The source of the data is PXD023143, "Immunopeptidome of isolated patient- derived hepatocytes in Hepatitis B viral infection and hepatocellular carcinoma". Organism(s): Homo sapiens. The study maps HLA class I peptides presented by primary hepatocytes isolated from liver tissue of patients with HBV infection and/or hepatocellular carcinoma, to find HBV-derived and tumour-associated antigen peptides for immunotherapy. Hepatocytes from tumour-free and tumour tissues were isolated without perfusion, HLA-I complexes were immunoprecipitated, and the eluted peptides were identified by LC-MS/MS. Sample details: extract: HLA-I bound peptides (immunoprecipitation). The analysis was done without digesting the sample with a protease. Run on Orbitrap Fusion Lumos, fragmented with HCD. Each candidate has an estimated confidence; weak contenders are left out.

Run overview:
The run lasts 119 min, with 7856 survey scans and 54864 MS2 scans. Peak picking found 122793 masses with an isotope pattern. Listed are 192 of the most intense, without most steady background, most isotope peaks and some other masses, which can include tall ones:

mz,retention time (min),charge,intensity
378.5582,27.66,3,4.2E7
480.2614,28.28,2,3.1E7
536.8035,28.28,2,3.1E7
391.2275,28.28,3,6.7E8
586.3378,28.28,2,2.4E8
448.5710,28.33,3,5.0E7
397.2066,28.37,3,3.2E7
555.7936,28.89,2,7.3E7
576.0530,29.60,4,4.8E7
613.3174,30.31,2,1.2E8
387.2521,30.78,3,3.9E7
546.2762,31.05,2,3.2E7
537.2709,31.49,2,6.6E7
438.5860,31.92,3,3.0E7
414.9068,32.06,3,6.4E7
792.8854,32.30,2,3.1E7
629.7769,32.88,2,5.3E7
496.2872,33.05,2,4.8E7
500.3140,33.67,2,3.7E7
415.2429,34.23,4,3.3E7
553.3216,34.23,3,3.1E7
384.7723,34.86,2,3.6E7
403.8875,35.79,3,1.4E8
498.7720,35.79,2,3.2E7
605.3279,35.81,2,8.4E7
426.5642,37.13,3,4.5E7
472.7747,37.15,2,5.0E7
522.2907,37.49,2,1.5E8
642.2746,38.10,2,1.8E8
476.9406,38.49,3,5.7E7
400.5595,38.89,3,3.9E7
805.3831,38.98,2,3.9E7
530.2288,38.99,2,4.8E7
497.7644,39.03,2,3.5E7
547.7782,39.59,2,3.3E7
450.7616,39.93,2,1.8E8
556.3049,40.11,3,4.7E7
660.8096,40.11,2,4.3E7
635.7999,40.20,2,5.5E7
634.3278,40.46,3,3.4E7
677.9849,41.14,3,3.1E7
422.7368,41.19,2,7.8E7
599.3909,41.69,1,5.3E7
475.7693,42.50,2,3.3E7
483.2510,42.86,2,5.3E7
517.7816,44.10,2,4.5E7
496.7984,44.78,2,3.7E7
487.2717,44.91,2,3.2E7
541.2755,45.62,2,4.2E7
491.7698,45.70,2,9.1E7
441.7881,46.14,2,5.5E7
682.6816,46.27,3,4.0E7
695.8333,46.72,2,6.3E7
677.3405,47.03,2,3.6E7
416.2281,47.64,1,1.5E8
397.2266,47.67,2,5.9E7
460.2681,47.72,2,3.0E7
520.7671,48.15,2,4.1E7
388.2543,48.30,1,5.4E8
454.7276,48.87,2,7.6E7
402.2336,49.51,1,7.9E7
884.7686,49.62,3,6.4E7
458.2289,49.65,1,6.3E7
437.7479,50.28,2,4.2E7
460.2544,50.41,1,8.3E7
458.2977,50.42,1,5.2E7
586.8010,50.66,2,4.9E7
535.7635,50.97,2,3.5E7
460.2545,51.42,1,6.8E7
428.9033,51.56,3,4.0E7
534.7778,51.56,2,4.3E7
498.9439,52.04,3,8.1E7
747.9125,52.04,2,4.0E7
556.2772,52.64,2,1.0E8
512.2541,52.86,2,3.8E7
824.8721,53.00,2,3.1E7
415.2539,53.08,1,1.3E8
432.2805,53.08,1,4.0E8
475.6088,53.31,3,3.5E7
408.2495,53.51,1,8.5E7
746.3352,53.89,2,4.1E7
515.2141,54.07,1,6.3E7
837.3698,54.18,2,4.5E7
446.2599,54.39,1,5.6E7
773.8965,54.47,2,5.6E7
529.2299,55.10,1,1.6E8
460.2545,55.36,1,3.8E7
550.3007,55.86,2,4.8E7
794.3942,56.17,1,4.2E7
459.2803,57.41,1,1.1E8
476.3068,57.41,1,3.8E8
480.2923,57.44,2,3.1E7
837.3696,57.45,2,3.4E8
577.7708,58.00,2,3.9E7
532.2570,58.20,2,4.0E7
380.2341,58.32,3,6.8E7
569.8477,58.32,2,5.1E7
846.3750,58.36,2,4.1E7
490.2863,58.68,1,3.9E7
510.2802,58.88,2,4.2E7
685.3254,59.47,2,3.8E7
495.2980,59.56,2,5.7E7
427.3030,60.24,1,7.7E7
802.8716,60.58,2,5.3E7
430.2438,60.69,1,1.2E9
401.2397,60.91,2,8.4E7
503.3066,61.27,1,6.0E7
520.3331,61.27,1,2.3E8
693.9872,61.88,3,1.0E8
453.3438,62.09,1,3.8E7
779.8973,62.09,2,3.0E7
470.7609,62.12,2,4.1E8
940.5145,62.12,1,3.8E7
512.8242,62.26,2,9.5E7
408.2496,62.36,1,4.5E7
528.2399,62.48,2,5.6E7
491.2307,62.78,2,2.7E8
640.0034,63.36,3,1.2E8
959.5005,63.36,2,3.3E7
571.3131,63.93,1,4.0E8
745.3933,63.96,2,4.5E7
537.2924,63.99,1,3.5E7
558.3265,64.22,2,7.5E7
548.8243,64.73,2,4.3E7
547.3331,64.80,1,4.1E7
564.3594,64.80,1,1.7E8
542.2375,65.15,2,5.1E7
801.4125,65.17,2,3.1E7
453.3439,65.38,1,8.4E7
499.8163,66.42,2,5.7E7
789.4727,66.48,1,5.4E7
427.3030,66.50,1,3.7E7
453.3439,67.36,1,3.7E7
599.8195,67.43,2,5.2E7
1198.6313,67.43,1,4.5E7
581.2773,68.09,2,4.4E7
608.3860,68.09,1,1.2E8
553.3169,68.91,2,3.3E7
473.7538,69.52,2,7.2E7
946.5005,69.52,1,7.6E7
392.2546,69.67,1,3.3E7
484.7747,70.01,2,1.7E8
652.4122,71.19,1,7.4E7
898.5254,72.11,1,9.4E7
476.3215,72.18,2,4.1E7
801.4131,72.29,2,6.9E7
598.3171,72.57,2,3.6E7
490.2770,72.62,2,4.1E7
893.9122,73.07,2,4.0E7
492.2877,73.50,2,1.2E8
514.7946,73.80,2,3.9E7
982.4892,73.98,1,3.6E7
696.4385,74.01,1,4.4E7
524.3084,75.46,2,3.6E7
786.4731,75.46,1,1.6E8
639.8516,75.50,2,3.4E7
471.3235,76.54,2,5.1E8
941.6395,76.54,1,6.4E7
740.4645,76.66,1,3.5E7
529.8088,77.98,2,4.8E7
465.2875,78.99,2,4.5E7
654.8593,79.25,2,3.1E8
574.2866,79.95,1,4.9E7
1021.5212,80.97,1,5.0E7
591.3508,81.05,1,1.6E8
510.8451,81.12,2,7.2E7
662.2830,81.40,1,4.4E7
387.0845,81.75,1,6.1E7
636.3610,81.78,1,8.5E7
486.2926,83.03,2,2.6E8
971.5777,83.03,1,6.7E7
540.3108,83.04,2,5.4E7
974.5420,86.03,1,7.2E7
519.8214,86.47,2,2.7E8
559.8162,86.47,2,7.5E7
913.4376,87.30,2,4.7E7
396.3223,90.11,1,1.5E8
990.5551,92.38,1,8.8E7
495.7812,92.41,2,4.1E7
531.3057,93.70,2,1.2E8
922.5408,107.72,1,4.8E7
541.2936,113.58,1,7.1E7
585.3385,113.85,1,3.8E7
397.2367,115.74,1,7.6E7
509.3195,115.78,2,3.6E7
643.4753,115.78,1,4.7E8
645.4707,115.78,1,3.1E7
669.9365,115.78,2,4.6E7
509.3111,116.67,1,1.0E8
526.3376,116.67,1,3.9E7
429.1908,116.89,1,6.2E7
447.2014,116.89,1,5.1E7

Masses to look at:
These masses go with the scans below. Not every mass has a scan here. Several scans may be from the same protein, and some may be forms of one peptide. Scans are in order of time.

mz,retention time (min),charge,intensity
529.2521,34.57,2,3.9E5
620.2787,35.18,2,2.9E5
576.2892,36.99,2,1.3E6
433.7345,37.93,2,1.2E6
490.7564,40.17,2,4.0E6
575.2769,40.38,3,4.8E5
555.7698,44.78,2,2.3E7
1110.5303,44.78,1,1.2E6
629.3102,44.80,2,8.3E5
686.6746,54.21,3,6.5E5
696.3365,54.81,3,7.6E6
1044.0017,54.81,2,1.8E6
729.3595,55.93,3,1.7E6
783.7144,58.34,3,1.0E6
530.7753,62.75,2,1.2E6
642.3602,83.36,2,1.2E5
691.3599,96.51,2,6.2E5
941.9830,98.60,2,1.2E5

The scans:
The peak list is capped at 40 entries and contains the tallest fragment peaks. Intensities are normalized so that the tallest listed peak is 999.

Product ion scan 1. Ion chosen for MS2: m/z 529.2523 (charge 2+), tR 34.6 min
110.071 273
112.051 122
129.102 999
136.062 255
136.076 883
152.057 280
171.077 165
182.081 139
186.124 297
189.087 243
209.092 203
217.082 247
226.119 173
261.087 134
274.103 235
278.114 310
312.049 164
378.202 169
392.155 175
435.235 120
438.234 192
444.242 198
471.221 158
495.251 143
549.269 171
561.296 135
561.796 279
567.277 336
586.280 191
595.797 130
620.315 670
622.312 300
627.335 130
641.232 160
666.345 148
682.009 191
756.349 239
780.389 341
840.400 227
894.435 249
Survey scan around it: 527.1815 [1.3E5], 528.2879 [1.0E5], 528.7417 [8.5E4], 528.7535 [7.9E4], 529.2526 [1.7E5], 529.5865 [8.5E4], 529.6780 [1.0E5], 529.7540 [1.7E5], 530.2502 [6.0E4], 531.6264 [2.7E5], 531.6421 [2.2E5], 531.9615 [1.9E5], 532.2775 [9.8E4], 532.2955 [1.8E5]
Peaks accounted for: 182.081 y(1) +Y, 438.234 y(4) +AGK, 567.277 y(5) +E, 666.345 y(6) +V, 780.389 y(7) +N, 894.435 y(8) +N, 278.114 b(2) +YN, 392.155 b(3) +N, 549.269 y(5)-H2O, 261.087 b(2)-NH3, 136.076 immonium Y
Leading candidate: YNNVEAGKY
Est. probability: 99%
Protein: Hydroxymethylglutaryl-CoA synthase, mitochondrial (HMGCS2, P54868)

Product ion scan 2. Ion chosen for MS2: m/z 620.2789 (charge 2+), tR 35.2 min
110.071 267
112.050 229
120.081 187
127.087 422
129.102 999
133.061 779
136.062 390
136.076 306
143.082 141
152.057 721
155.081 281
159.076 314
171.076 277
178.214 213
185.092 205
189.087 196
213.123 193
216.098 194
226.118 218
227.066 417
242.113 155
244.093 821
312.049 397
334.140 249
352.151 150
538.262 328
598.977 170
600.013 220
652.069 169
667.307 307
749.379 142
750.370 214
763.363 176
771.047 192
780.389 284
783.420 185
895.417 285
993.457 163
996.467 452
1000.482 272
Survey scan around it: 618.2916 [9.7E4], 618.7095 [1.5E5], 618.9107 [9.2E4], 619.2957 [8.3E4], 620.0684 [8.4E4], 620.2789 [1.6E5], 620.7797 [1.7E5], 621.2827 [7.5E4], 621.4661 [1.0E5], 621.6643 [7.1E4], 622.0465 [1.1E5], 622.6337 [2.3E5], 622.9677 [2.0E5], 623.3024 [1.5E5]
Peaks accounted for: 133.061 y(1) +N, 538.262 y(4) +KYN, 667.307 y(5) +E, 780.389 y(6) +L, 895.417 y(7) +D, 996.467 y(8) +T, 244.093 b(2) +DQ, 993.457 b(8), 763.363 y(6)-NH3, 227.066 b(2)-NH3, 216.098 a(2), 136.076 immonium Y
Leading candidate: DQTDLEKYNN
Est. probability: 99%
Protein: Hydroxymethylglutaryl-CoA synthase, mitochondrial (HMGCS2, P54868)

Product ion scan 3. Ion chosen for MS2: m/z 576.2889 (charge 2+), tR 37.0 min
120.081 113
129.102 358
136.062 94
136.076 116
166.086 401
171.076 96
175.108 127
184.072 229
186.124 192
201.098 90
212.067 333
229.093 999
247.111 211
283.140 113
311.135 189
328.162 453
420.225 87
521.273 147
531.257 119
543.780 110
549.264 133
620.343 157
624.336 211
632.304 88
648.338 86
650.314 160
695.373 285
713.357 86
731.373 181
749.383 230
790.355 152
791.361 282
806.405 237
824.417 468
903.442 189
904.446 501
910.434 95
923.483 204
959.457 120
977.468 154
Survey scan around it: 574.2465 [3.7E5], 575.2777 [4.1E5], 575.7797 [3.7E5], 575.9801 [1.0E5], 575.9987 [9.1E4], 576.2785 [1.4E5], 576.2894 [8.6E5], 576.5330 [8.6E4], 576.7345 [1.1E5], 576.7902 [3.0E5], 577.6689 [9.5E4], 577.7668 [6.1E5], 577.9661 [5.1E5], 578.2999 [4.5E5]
Peaks accounted for: 175.108 y(2) +VG, 624.336 y(6), 695.373 y(7) +A, 824.417 y(8) +E, 923.483 y(9) +V, 229.093 b(2) +NN, 328.162 b(3) +V, 713.357 b(7), 977.468 b(9) +YT, 806.405 y(8)-H2O, 212.067 b(2)-NH3, 311.135 b(3)-NH3, 959.457 b(9)-H2O, 201.098 a(2), 186.124 internal GK, 420.225 internal AGKY, 136.076 immonium Y
Leading candidate: NNVEAGKYTVG
Est. probability: 99%
Protein: Hydroxymethylglutaryl-CoA synthase, mitochondrial (HMGCS2, P54868)

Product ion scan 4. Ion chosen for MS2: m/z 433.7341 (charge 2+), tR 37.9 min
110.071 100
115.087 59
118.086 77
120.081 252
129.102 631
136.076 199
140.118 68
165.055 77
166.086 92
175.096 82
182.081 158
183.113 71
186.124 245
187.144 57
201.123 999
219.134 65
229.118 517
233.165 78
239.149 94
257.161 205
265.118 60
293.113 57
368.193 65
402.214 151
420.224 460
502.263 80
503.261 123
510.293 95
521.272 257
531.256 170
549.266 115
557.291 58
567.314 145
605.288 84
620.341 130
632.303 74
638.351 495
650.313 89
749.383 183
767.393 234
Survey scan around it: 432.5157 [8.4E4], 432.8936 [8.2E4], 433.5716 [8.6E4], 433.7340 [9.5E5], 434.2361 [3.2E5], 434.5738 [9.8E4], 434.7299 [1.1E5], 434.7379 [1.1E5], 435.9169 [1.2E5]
Peaks accounted for: 118.086 y(1) +V, 219.134 y(2) +T, 510.293 y(4) +KY, 567.314 y(5) +G, 638.351 y(6) +A, 767.393 y(7) +E, 229.118 b(2) +VE, 749.383 b(7), 620.341 y(6)-H2O, 201.123 a(2), 186.124 internal GK, 257.161 internal AGK, 265.118 internal YT, 420.224 internal AGKY, 136.076 immonium Y
Leading candidate: VEAGKYTV
Est. probability: 99%
Protein: Hydroxymethylglutaryl-CoA synthase, mitochondrial (HMGCS2, P54868)

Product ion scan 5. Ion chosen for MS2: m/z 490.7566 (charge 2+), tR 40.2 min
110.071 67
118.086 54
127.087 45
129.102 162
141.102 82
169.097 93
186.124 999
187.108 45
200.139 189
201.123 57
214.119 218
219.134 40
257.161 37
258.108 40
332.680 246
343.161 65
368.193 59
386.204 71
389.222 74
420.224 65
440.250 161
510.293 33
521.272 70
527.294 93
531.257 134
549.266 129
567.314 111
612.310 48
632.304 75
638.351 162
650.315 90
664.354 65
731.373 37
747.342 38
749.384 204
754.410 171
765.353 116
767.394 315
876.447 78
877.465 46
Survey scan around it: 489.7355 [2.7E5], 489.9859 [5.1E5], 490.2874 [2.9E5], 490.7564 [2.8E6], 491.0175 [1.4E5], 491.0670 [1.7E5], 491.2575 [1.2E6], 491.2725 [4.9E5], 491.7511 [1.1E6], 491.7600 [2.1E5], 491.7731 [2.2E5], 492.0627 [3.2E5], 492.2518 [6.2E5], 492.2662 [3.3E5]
Compared with scan 4, the neutral mass is about 114.04 Da heavier. Recurring here: that scan's y(1), y(2), y(4), y(5), y(6) and y(7). Shifted by that mass: that scan's b(2) to 343.161 (b(3) here).
Peaks accounted for: 118.086 y(1) +V, 219.134 y(2) +T, 510.293 y(4) +KY, 567.314 y(5) +G, 638.351 y(6) +A, 767.394 y(7) +E, 214.119 b(2) +NV, 343.161 b(3) +E, 201.123 y(2)-H2O, 749.384 y(7)-H2O, 186.124 a(2), 257.161 internal AGK, 258.108 internal EAG, 386.204 internal EAGK, 420.224 internal AGKY
Leading candidate: NVEAGKYTV
Est. probability: 99%
Protein: Hydroxymethylglutaryl-CoA synthase, mitochondrial (HMGCS2, P54868)

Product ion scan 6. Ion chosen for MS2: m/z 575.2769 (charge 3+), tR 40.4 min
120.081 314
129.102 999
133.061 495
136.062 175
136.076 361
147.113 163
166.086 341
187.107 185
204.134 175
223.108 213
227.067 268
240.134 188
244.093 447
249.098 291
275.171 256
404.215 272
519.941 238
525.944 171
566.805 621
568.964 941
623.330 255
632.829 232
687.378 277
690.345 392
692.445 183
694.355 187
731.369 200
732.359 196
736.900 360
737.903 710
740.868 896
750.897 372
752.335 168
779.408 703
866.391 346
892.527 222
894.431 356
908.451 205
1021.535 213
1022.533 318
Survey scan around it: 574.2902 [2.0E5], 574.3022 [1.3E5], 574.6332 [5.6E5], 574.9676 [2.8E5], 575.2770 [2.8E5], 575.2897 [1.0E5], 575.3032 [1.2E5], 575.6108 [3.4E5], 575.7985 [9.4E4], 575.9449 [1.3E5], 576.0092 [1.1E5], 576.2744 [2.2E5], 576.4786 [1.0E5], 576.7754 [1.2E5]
Peaks accounted for: 147.113 y(1) +K, 204.134 y(2) +G, 275.171 y(3) +A, 404.215 y(4) +E, 731.369 y(7) +NNV, 894.431 y(8) +Y, 1022.533 y(9) +K, 632.829 y(11)++ +LE, 690.345 y(12)++ +D, 740.868 y(13)++ +T, 244.093 b(2) +DQ, 129.102 y(1)-H2O, 187.107 y(2)-NH3, 732.359 y(13)-NH3++, 227.067 b(2)-NH3, 752.335 b(13)-NH3++, 136.076 immonium Y
Leading candidate: DQTDLEKYNNVEAGK
Est. probability: 99%
Protein: Hydroxymethylglutaryl-CoA synthase, mitochondrial (HMGCS2, P54868)

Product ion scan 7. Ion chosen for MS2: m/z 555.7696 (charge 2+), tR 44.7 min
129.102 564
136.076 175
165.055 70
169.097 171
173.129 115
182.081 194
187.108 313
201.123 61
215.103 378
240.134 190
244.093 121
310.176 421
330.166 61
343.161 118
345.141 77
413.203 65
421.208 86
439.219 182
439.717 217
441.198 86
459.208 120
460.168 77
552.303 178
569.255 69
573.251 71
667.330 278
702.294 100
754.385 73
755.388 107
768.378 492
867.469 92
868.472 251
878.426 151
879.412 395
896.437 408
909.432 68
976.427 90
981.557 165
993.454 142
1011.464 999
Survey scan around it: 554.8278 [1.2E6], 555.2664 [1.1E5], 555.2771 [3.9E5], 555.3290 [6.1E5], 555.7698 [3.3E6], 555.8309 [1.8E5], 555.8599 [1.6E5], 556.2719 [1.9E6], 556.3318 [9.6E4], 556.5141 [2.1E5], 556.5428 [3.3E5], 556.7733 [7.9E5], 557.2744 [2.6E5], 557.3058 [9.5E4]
Peaks accounted for: 182.081 y(1) +Y, 310.176 y(2) +K, 439.219 y(3) +E, 552.303 y(4) +L, 667.330 y(5) +D, 768.378 y(6) +T, 896.437 y(7) +Q, 1011.464 y(8) +D, 215.103 b(2) +VD, 343.161 b(3) +Q, 421.208 y(3)-H2O, 878.426 y(7)-H2O, 879.412 y(7)-NH3, 439.717 y(7)-H2O++, 993.454 y(8)-H2O, 187.108 a(2), 244.093 internal DQ, 330.166 internal TDL, 345.141 internal DQT, 459.208 internal TDLE, 460.168 internal DQTD, 136.076 immonium Y
Leading candidate: VDQTDLEKY
Est. probability: 99%
Protein: Hydroxymethylglutaryl-CoA synthase, mitochondrial (HMGCS2, P54868)

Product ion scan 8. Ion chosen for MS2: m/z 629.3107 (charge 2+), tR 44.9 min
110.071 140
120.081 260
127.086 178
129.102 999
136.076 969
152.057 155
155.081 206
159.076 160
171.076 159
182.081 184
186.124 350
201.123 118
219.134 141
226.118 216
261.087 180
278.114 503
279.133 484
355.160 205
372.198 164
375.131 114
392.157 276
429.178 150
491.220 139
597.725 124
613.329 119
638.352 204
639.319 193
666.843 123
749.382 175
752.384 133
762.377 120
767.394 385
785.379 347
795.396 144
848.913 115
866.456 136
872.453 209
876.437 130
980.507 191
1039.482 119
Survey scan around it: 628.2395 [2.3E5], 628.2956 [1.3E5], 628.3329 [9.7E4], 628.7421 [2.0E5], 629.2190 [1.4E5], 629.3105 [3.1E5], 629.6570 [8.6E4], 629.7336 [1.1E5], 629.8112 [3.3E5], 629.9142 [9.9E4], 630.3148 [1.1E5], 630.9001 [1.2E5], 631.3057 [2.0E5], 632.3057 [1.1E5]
Against scan 1, the neutral mass is about 200.12 Da heavier. Shared peaks include that scan's b(2) and b(3). Moved by the same mass: that scan's y(4) to 638.352 (y(6) here), y(5) to 767.394 (y(7) here), y(6) to 866.456 (y(8) here), y(7) to 980.507 (y(9) here).
Peaks accounted for: 219.134 y(2) +TV, 638.352 y(6), 767.394 y(7) +E, 866.456 y(8) +V, 980.507 y(9) +N, 278.114 b(2) +YN, 392.157 b(3) +N, 491.220 b(4) +V, 1039.482 b(9), 201.123 y(2)-H2O, 749.382 y(7)-H2O, 261.087 b(2)-NH3, 375.131 b(3)-NH3, 186.124 internal GK, 136.076 immonium Y
Leading candidate: YNNVEAGKYTV
Est. probability: 99%
Protein: Hydroxymethylglutaryl-CoA synthase, mitochondrial (HMGCS2, P54868)

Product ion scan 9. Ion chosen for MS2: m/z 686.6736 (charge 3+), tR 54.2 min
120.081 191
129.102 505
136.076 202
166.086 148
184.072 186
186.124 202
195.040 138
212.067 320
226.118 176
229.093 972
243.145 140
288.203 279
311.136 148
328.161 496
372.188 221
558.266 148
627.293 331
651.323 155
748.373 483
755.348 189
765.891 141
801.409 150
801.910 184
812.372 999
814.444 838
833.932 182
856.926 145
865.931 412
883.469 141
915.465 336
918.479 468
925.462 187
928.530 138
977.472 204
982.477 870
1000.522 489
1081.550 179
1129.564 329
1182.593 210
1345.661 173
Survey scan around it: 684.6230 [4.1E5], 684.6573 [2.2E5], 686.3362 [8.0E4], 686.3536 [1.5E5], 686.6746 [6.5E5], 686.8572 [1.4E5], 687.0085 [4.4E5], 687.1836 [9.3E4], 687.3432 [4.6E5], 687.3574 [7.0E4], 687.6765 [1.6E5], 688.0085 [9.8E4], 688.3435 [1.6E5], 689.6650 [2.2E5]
Compared with scan 3, this peptide measures about 906.44 Da heavier. The peaks in common include scan 3's b(2), b(3) and b(9). Shifted by that mass: that scan's y(2) to 1081.550 (y(10) here).
Peaks accounted for: 166.086 y(1) +F, 627.293 y(5), 755.348 y(6) +Q, 812.372 y(7) +G, 925.462 y(8) +L, 982.477 y(9) +G, 1081.550 y(10) +V, 1182.593 y(11) +T, 1345.661 y(12) +Y, 765.891 y(14)++ +GK, 801.409 y(15)++ +A, 865.931 y(16)++ +E, 915.465 y(17)++ +V, 229.093 b(2) +NN, 328.161 b(3) +V, 977.472 b(9), 748.373 y(7)-CH4SO, 918.479 y(9)-CH4SO, 833.932 y(16)-CH4SO++, 856.926 y(16)-H2O++, 883.469 y(17)-CH4SO++, 212.067 b(2)-NH3, 311.136 b(3)-NH3, 186.124 internal GK, 120.081 immonium F, 136.076 immonium Y, 801.910 y(15)++ isotope
Leading candidate: NNVEAGKYTVGLGQTRM(+15.99)GF
Est. probability: 99%
Protein: Hydroxymethylglutaryl-CoA synthase, mitochondrial (HMGCS2, P54868)

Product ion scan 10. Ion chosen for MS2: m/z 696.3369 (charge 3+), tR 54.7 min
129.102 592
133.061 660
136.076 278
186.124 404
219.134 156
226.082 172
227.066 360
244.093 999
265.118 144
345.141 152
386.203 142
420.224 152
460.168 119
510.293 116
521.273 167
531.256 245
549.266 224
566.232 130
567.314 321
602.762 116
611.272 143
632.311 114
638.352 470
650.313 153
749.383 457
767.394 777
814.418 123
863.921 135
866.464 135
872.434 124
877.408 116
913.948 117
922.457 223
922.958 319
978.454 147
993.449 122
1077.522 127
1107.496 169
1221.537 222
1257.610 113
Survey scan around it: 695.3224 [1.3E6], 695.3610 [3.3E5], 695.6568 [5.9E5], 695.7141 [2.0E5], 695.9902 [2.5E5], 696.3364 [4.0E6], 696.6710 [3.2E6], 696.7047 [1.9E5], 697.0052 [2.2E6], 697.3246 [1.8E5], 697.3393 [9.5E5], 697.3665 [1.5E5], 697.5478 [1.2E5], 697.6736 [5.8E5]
Relative to scan 6, this peptide measures about 363.18 Da heavier. The peaks in common include that scan's b(2). Moved by the same mass: that scan's y(1) to 510.293 (y(4) here), y(2) to 567.314 (y(5) here), y(3) to 638.352 (y(6) here), y(4) to 767.394 (y(7) here), y(8) to 1257.610 (y(11) here).
Peaks accounted for: 219.134 y(2) +TV, 510.293 y(4) +KY, 567.314 y(5) +G, 638.352 y(6) +A, 767.394 y(7) +E, 866.464 y(8) +V, 1257.610 y(11) +YNN, 814.418 y(14)++ +LEK, 922.457 y(16)++ +TD, 244.093 b(2) +DQ, 345.141 b(3) +T, 460.168 b(4) +D, 993.449 b(8), 1107.496 b(9) +N, 1221.537 b(10) +N, 611.272 b(10)++, 749.383 y(7)-H2O, 1077.522 y(10)-NH3, 913.948 y(16)-NH3++, 226.082 b(2)-H2O, 227.066 b(2)-NH3, 602.762 b(10)-NH3++, 186.124 internal GK, 265.118 internal YT, 386.203 internal EAGK, 420.224 internal AGKY, 136.076 immonium Y, 922.958 y(16)++ isotope
Leading candidate: DQTDLEKYNNVEAGKYTV
Est. probability: 99%
Protein: Hydroxymethylglutaryl-CoA synthase, mitochondrial (HMGCS2, P54868)

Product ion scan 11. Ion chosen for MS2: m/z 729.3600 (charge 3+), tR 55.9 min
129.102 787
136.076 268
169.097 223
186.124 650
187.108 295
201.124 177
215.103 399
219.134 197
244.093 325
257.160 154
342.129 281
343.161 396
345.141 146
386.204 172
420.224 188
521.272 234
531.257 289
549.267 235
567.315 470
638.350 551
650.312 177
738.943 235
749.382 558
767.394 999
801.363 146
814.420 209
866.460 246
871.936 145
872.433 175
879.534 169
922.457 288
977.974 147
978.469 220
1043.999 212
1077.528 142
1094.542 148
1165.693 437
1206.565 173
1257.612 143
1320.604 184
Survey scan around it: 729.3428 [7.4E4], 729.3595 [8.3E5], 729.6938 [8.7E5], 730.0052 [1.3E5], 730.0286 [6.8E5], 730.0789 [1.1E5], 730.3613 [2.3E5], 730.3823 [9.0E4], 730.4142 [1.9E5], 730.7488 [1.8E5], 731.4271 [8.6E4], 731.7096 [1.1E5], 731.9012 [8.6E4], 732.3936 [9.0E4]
Relative to scan 10, this peptide measures about 99.07 Da heavier. Shared peaks include scan 10's y(2), y(5), y(6), y(7), y(8), y(11), y(14)++ and y(16)++. Shifted by that mass: that scan's b(2) to 343.161 (b(3) here), b(9) to 1206.565 (b(10) here), b(10) to 1320.604 (b(11) here).
Peaks accounted for: 219.134 y(2) +TV, 567.315 y(5) +GKY, 638.350 y(6) +A, 767.394 y(7) +E, 866.460 y(8) +V, 1094.542 y(10) +NN, 1257.612 y(11) +Y, 814.420 y(14)++ +LEK, 871.936 y(15)++ +D, 922.457 y(16)++ +T, 1043.999 y(18)++ +DQ, 215.103 b(2) +VD, 343.161 b(3) +Q, 801.363 b(7), 1206.565 b(10) +KYN, 1320.604 b(11) +N, 201.124 y(2)-H2O, 749.382 y(7)-H2O, 1077.528 y(10)-NH3, 977.974 y(17)-NH3++, 187.108 a(2), 186.124 internal GK, 244.093 internal DQ, 257.160 internal AGK, 345.141 internal DQT, 386.204 internal EAGK, 420.224 internal AGKY, 136.076 immonium Y, 872.433 y(15)++ isotope, 978.469 y(17)-NH3++ isotope
Leading candidate: VDQTDLEKYNNVEAGKYTV
Est. probability: 99%
Protein: Hydroxymethylglutaryl-CoA synthase, mitochondrial (HMGCS2, P54868)

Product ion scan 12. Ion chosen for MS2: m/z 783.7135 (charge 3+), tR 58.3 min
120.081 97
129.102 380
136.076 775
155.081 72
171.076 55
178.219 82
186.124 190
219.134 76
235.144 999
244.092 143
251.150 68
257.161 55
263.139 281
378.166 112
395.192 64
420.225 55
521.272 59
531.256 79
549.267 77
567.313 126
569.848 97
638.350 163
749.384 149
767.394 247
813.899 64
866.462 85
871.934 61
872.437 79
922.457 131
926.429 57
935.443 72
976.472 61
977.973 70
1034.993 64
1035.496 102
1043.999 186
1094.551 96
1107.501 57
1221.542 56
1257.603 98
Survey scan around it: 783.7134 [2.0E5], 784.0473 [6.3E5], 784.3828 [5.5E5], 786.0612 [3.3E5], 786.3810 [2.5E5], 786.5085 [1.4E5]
Compared with scan 11, this peptide measures about 163.06 Da heavier. Shared peaks include scan 11's y(6), y(7), y(8), y(10), y(11), y(15)++, y(16)++ and y(18)++. Moved by the same mass: scan 11's b(2) to 378.166 (b(3) here).
Peaks accounted for: 219.134 y(2) +TV, 567.313 y(5) +GKY, 638.350 y(6) +A, 767.394 y(7) +E, 866.462 y(8) +V, 1094.551 y(10) +NN, 1257.603 y(11) +Y, 871.934 y(15)++, 922.457 y(16)++ +T, 1043.999 y(18)++ +DQ, 263.139 b(2) +YV, 378.166 b(3) +D, 749.384 y(7)-H2O, 977.973 y(17)-NH3++, 1034.993 y(18)-H2O++, 1035.496 y(18)-NH3++, 235.144 a(2), 186.124 internal GK, 244.092 internal DQ, 257.161 internal AGK, 420.225 internal AGKY, 136.076 immonium Y, 872.437 y(15)++ isotope
Leading candidate: YVDQTDLEKYNNVEAGKYTV
Est. probability: 99%
Protein: Hydroxymethylglutaryl-CoA synthase, mitochondrial (HMGCS2, P54868)

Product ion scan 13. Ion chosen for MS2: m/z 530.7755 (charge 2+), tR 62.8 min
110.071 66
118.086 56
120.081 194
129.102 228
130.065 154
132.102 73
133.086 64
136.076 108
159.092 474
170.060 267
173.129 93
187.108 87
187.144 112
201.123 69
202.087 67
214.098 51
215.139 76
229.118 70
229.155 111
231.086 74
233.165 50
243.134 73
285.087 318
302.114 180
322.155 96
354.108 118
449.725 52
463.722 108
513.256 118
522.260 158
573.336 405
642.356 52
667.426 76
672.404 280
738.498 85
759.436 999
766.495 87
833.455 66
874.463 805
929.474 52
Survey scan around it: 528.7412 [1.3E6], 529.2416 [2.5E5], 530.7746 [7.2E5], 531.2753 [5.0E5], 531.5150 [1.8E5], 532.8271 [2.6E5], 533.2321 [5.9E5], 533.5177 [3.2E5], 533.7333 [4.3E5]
Peaks accounted for: 118.086 y(1) +V, 573.336 y(5), 672.404 y(6) +V, 759.436 y(7) +S, 874.463 y(8) +D, 302.114 b(2) +WD, 229.118 y(2)-H2O, 463.722 b(8)-NH3++, 522.260 prec-NH3++, 187.108 internal SV, 215.139 internal LE-CO, 243.134 internal LE, 159.092 immonium W
Leading candidate: WDSVGRLEV
Est. probability: 99%
Protein: Hydroxymethylglutaryl-CoA synthase, mitochondrial (HMGCS2, P54868)

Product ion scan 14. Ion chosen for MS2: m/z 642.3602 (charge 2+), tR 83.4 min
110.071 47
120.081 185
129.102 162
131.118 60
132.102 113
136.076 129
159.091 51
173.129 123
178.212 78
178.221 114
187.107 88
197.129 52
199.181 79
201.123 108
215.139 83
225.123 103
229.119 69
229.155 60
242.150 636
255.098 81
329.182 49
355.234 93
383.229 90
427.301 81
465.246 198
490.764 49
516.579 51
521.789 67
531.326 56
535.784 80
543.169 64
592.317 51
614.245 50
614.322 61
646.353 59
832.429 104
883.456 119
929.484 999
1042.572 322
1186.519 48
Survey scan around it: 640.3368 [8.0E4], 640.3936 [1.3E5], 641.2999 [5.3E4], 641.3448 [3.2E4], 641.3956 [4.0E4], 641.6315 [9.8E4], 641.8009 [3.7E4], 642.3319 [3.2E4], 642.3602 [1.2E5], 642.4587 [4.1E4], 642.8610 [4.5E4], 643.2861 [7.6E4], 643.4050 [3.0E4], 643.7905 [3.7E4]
Peaks accounted for: 132.102 y(1) +L, 531.326 y(5), 646.353 y(6) +D, 832.429 y(7) +W, 929.484 y(8) +P, 465.246 y(8)++, 1042.572 y(9) +L, 521.789 y(9)++, 242.150 b(2) +IQ, 355.234 b(3) +L, 225.123 b(2)-NH3, 187.107 internal SV, 159.091 immonium W
Leading candidate: IQLPWDSVGRL
Est. probability: 98%
Protein: Hydroxymethylglutaryl-CoA synthase, mitochondrial (HMGCS2, P54868)

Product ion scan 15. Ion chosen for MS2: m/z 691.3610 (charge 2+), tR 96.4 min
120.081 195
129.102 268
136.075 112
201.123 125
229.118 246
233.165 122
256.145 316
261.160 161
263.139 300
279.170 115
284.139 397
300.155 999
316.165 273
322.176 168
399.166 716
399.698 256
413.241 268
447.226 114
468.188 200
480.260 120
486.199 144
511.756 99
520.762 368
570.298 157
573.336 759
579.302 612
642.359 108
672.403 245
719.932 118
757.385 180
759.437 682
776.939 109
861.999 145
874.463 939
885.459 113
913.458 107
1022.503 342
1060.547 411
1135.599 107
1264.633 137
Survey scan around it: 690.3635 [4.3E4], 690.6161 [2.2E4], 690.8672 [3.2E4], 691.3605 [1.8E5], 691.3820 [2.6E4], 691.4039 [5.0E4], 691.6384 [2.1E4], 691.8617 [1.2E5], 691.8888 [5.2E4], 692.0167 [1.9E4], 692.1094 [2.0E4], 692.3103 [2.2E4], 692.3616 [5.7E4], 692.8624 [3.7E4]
Compared with scan 13, the neutral mass is about 321.17 Da heavier. Shared peaks include that scan's y(5), y(6), y(7) and y(8).
Peaks accounted for: 573.336 y(5), 672.403 y(6) +V, 759.437 y(7) +S, 874.463 y(8) +D, 1060.547 y(9) +W, 579.302 y(10)++ +P, 322.176 b(3) +(-17.03)-QLP, 1022.503 b(9), 511.756 b(9)++, 1135.599 b(10) +L, 1264.633 b(11) +E, 229.118 y(2)-H2O, 570.298 y(10)-H2O++, 256.145 internal PW-CO, 284.139 internal PW, 399.166 internal PWD, 486.199 internal PWDS
Leading candidate: (-17.03)-QLPWDSVGRLEV
Est. probability: 99%
Protein: Hydroxymethylglutaryl-CoA synthase, mitochondrial (HMGCS2, P54868)

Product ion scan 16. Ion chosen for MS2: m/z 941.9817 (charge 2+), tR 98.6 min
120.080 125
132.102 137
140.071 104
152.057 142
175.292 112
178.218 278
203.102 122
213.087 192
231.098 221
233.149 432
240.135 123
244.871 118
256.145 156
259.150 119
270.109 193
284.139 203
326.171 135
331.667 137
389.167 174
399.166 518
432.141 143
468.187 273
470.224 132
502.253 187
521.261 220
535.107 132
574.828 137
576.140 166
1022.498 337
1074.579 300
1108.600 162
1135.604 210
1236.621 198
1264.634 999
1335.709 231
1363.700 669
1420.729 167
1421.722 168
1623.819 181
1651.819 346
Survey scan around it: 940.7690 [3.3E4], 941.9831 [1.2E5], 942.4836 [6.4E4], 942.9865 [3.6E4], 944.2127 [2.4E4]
Compared with scan 15, this peptide measures about 501.24 Da heavier. The peaks in common include scan 15's b(9) and b(11). Shifted by that mass: scan 15's y(5) to 1074.579 (y(10) here).
Peaks accounted for: 132.102 y(1) +I, 233.149 y(2) +T, 1074.579 y(10), 1022.498 b(9), 1264.634 b(11) +LE, 1363.700 b(12) +V, 1420.729 b(13) +G, 502.253 y(5)-H2O, 1335.709 a(12), 389.167 internal GTET, 399.166 internal PWD, 1421.722 b(13) isotope
Leading candidate: (-17.03)-QLPWDSVGRLEVGTETI
Est. probability: 99%
Protein: Hydroxymethylglutaryl-CoA synthase, mitochondrial (HMGCS2, P54868)

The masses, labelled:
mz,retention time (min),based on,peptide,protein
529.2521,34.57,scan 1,YNNVEAGKY,HMGCS2
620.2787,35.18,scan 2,DQTDLEKYNN,HMGCS2
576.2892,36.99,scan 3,NNVEAGKYTVG,HMGCS2
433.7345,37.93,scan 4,VEAGKYTV,HMGCS2
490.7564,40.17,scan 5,NVEAGKYTV,HMGCS2
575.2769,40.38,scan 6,DQTDLEKYNNVEAGK,HMGCS2
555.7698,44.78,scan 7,VDQTDLEKY,HMGCS2
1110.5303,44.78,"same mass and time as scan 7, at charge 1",VDQTDLEKY,HMGCS2
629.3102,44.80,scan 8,YNNVEAGKYTV,HMGCS2
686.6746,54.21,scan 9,NNVEAGKYTVGLGQTRM(+15.99)GF,HMGCS2
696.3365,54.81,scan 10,DQTDLEKYNNVEAGKYTV,HMGCS2
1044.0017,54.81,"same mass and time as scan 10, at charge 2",DQTDLEKYNNVEAGKYTV,HMGCS2
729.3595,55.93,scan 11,VDQTDLEKYNNVEAGKYTV,HMGCS2
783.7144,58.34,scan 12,YVDQTDLEKYNNVEAGKYTV,HMGCS2
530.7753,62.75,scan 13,WDSVGRLEV,HMGCS2
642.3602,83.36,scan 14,IQLPWDSVGRL,HMGCS2
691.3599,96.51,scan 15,(-17.03)-QLPWDSVGRLEV,HMGCS2
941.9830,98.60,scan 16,(-17.03)-QLPWDSVGRLEVGTETI,HMGCS2

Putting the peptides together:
- Scans 1, 2, 3, 4, 5, 6, 7, 8, 9, 10, 11, 12, 13, 14, 15 and 16: 16 peptides of Hydroxymethylglutaryl-CoA synthase, mitochondrial (HMGCS2, P54868). These scans cover residues 67-95 and 117-134 of its 508 residues.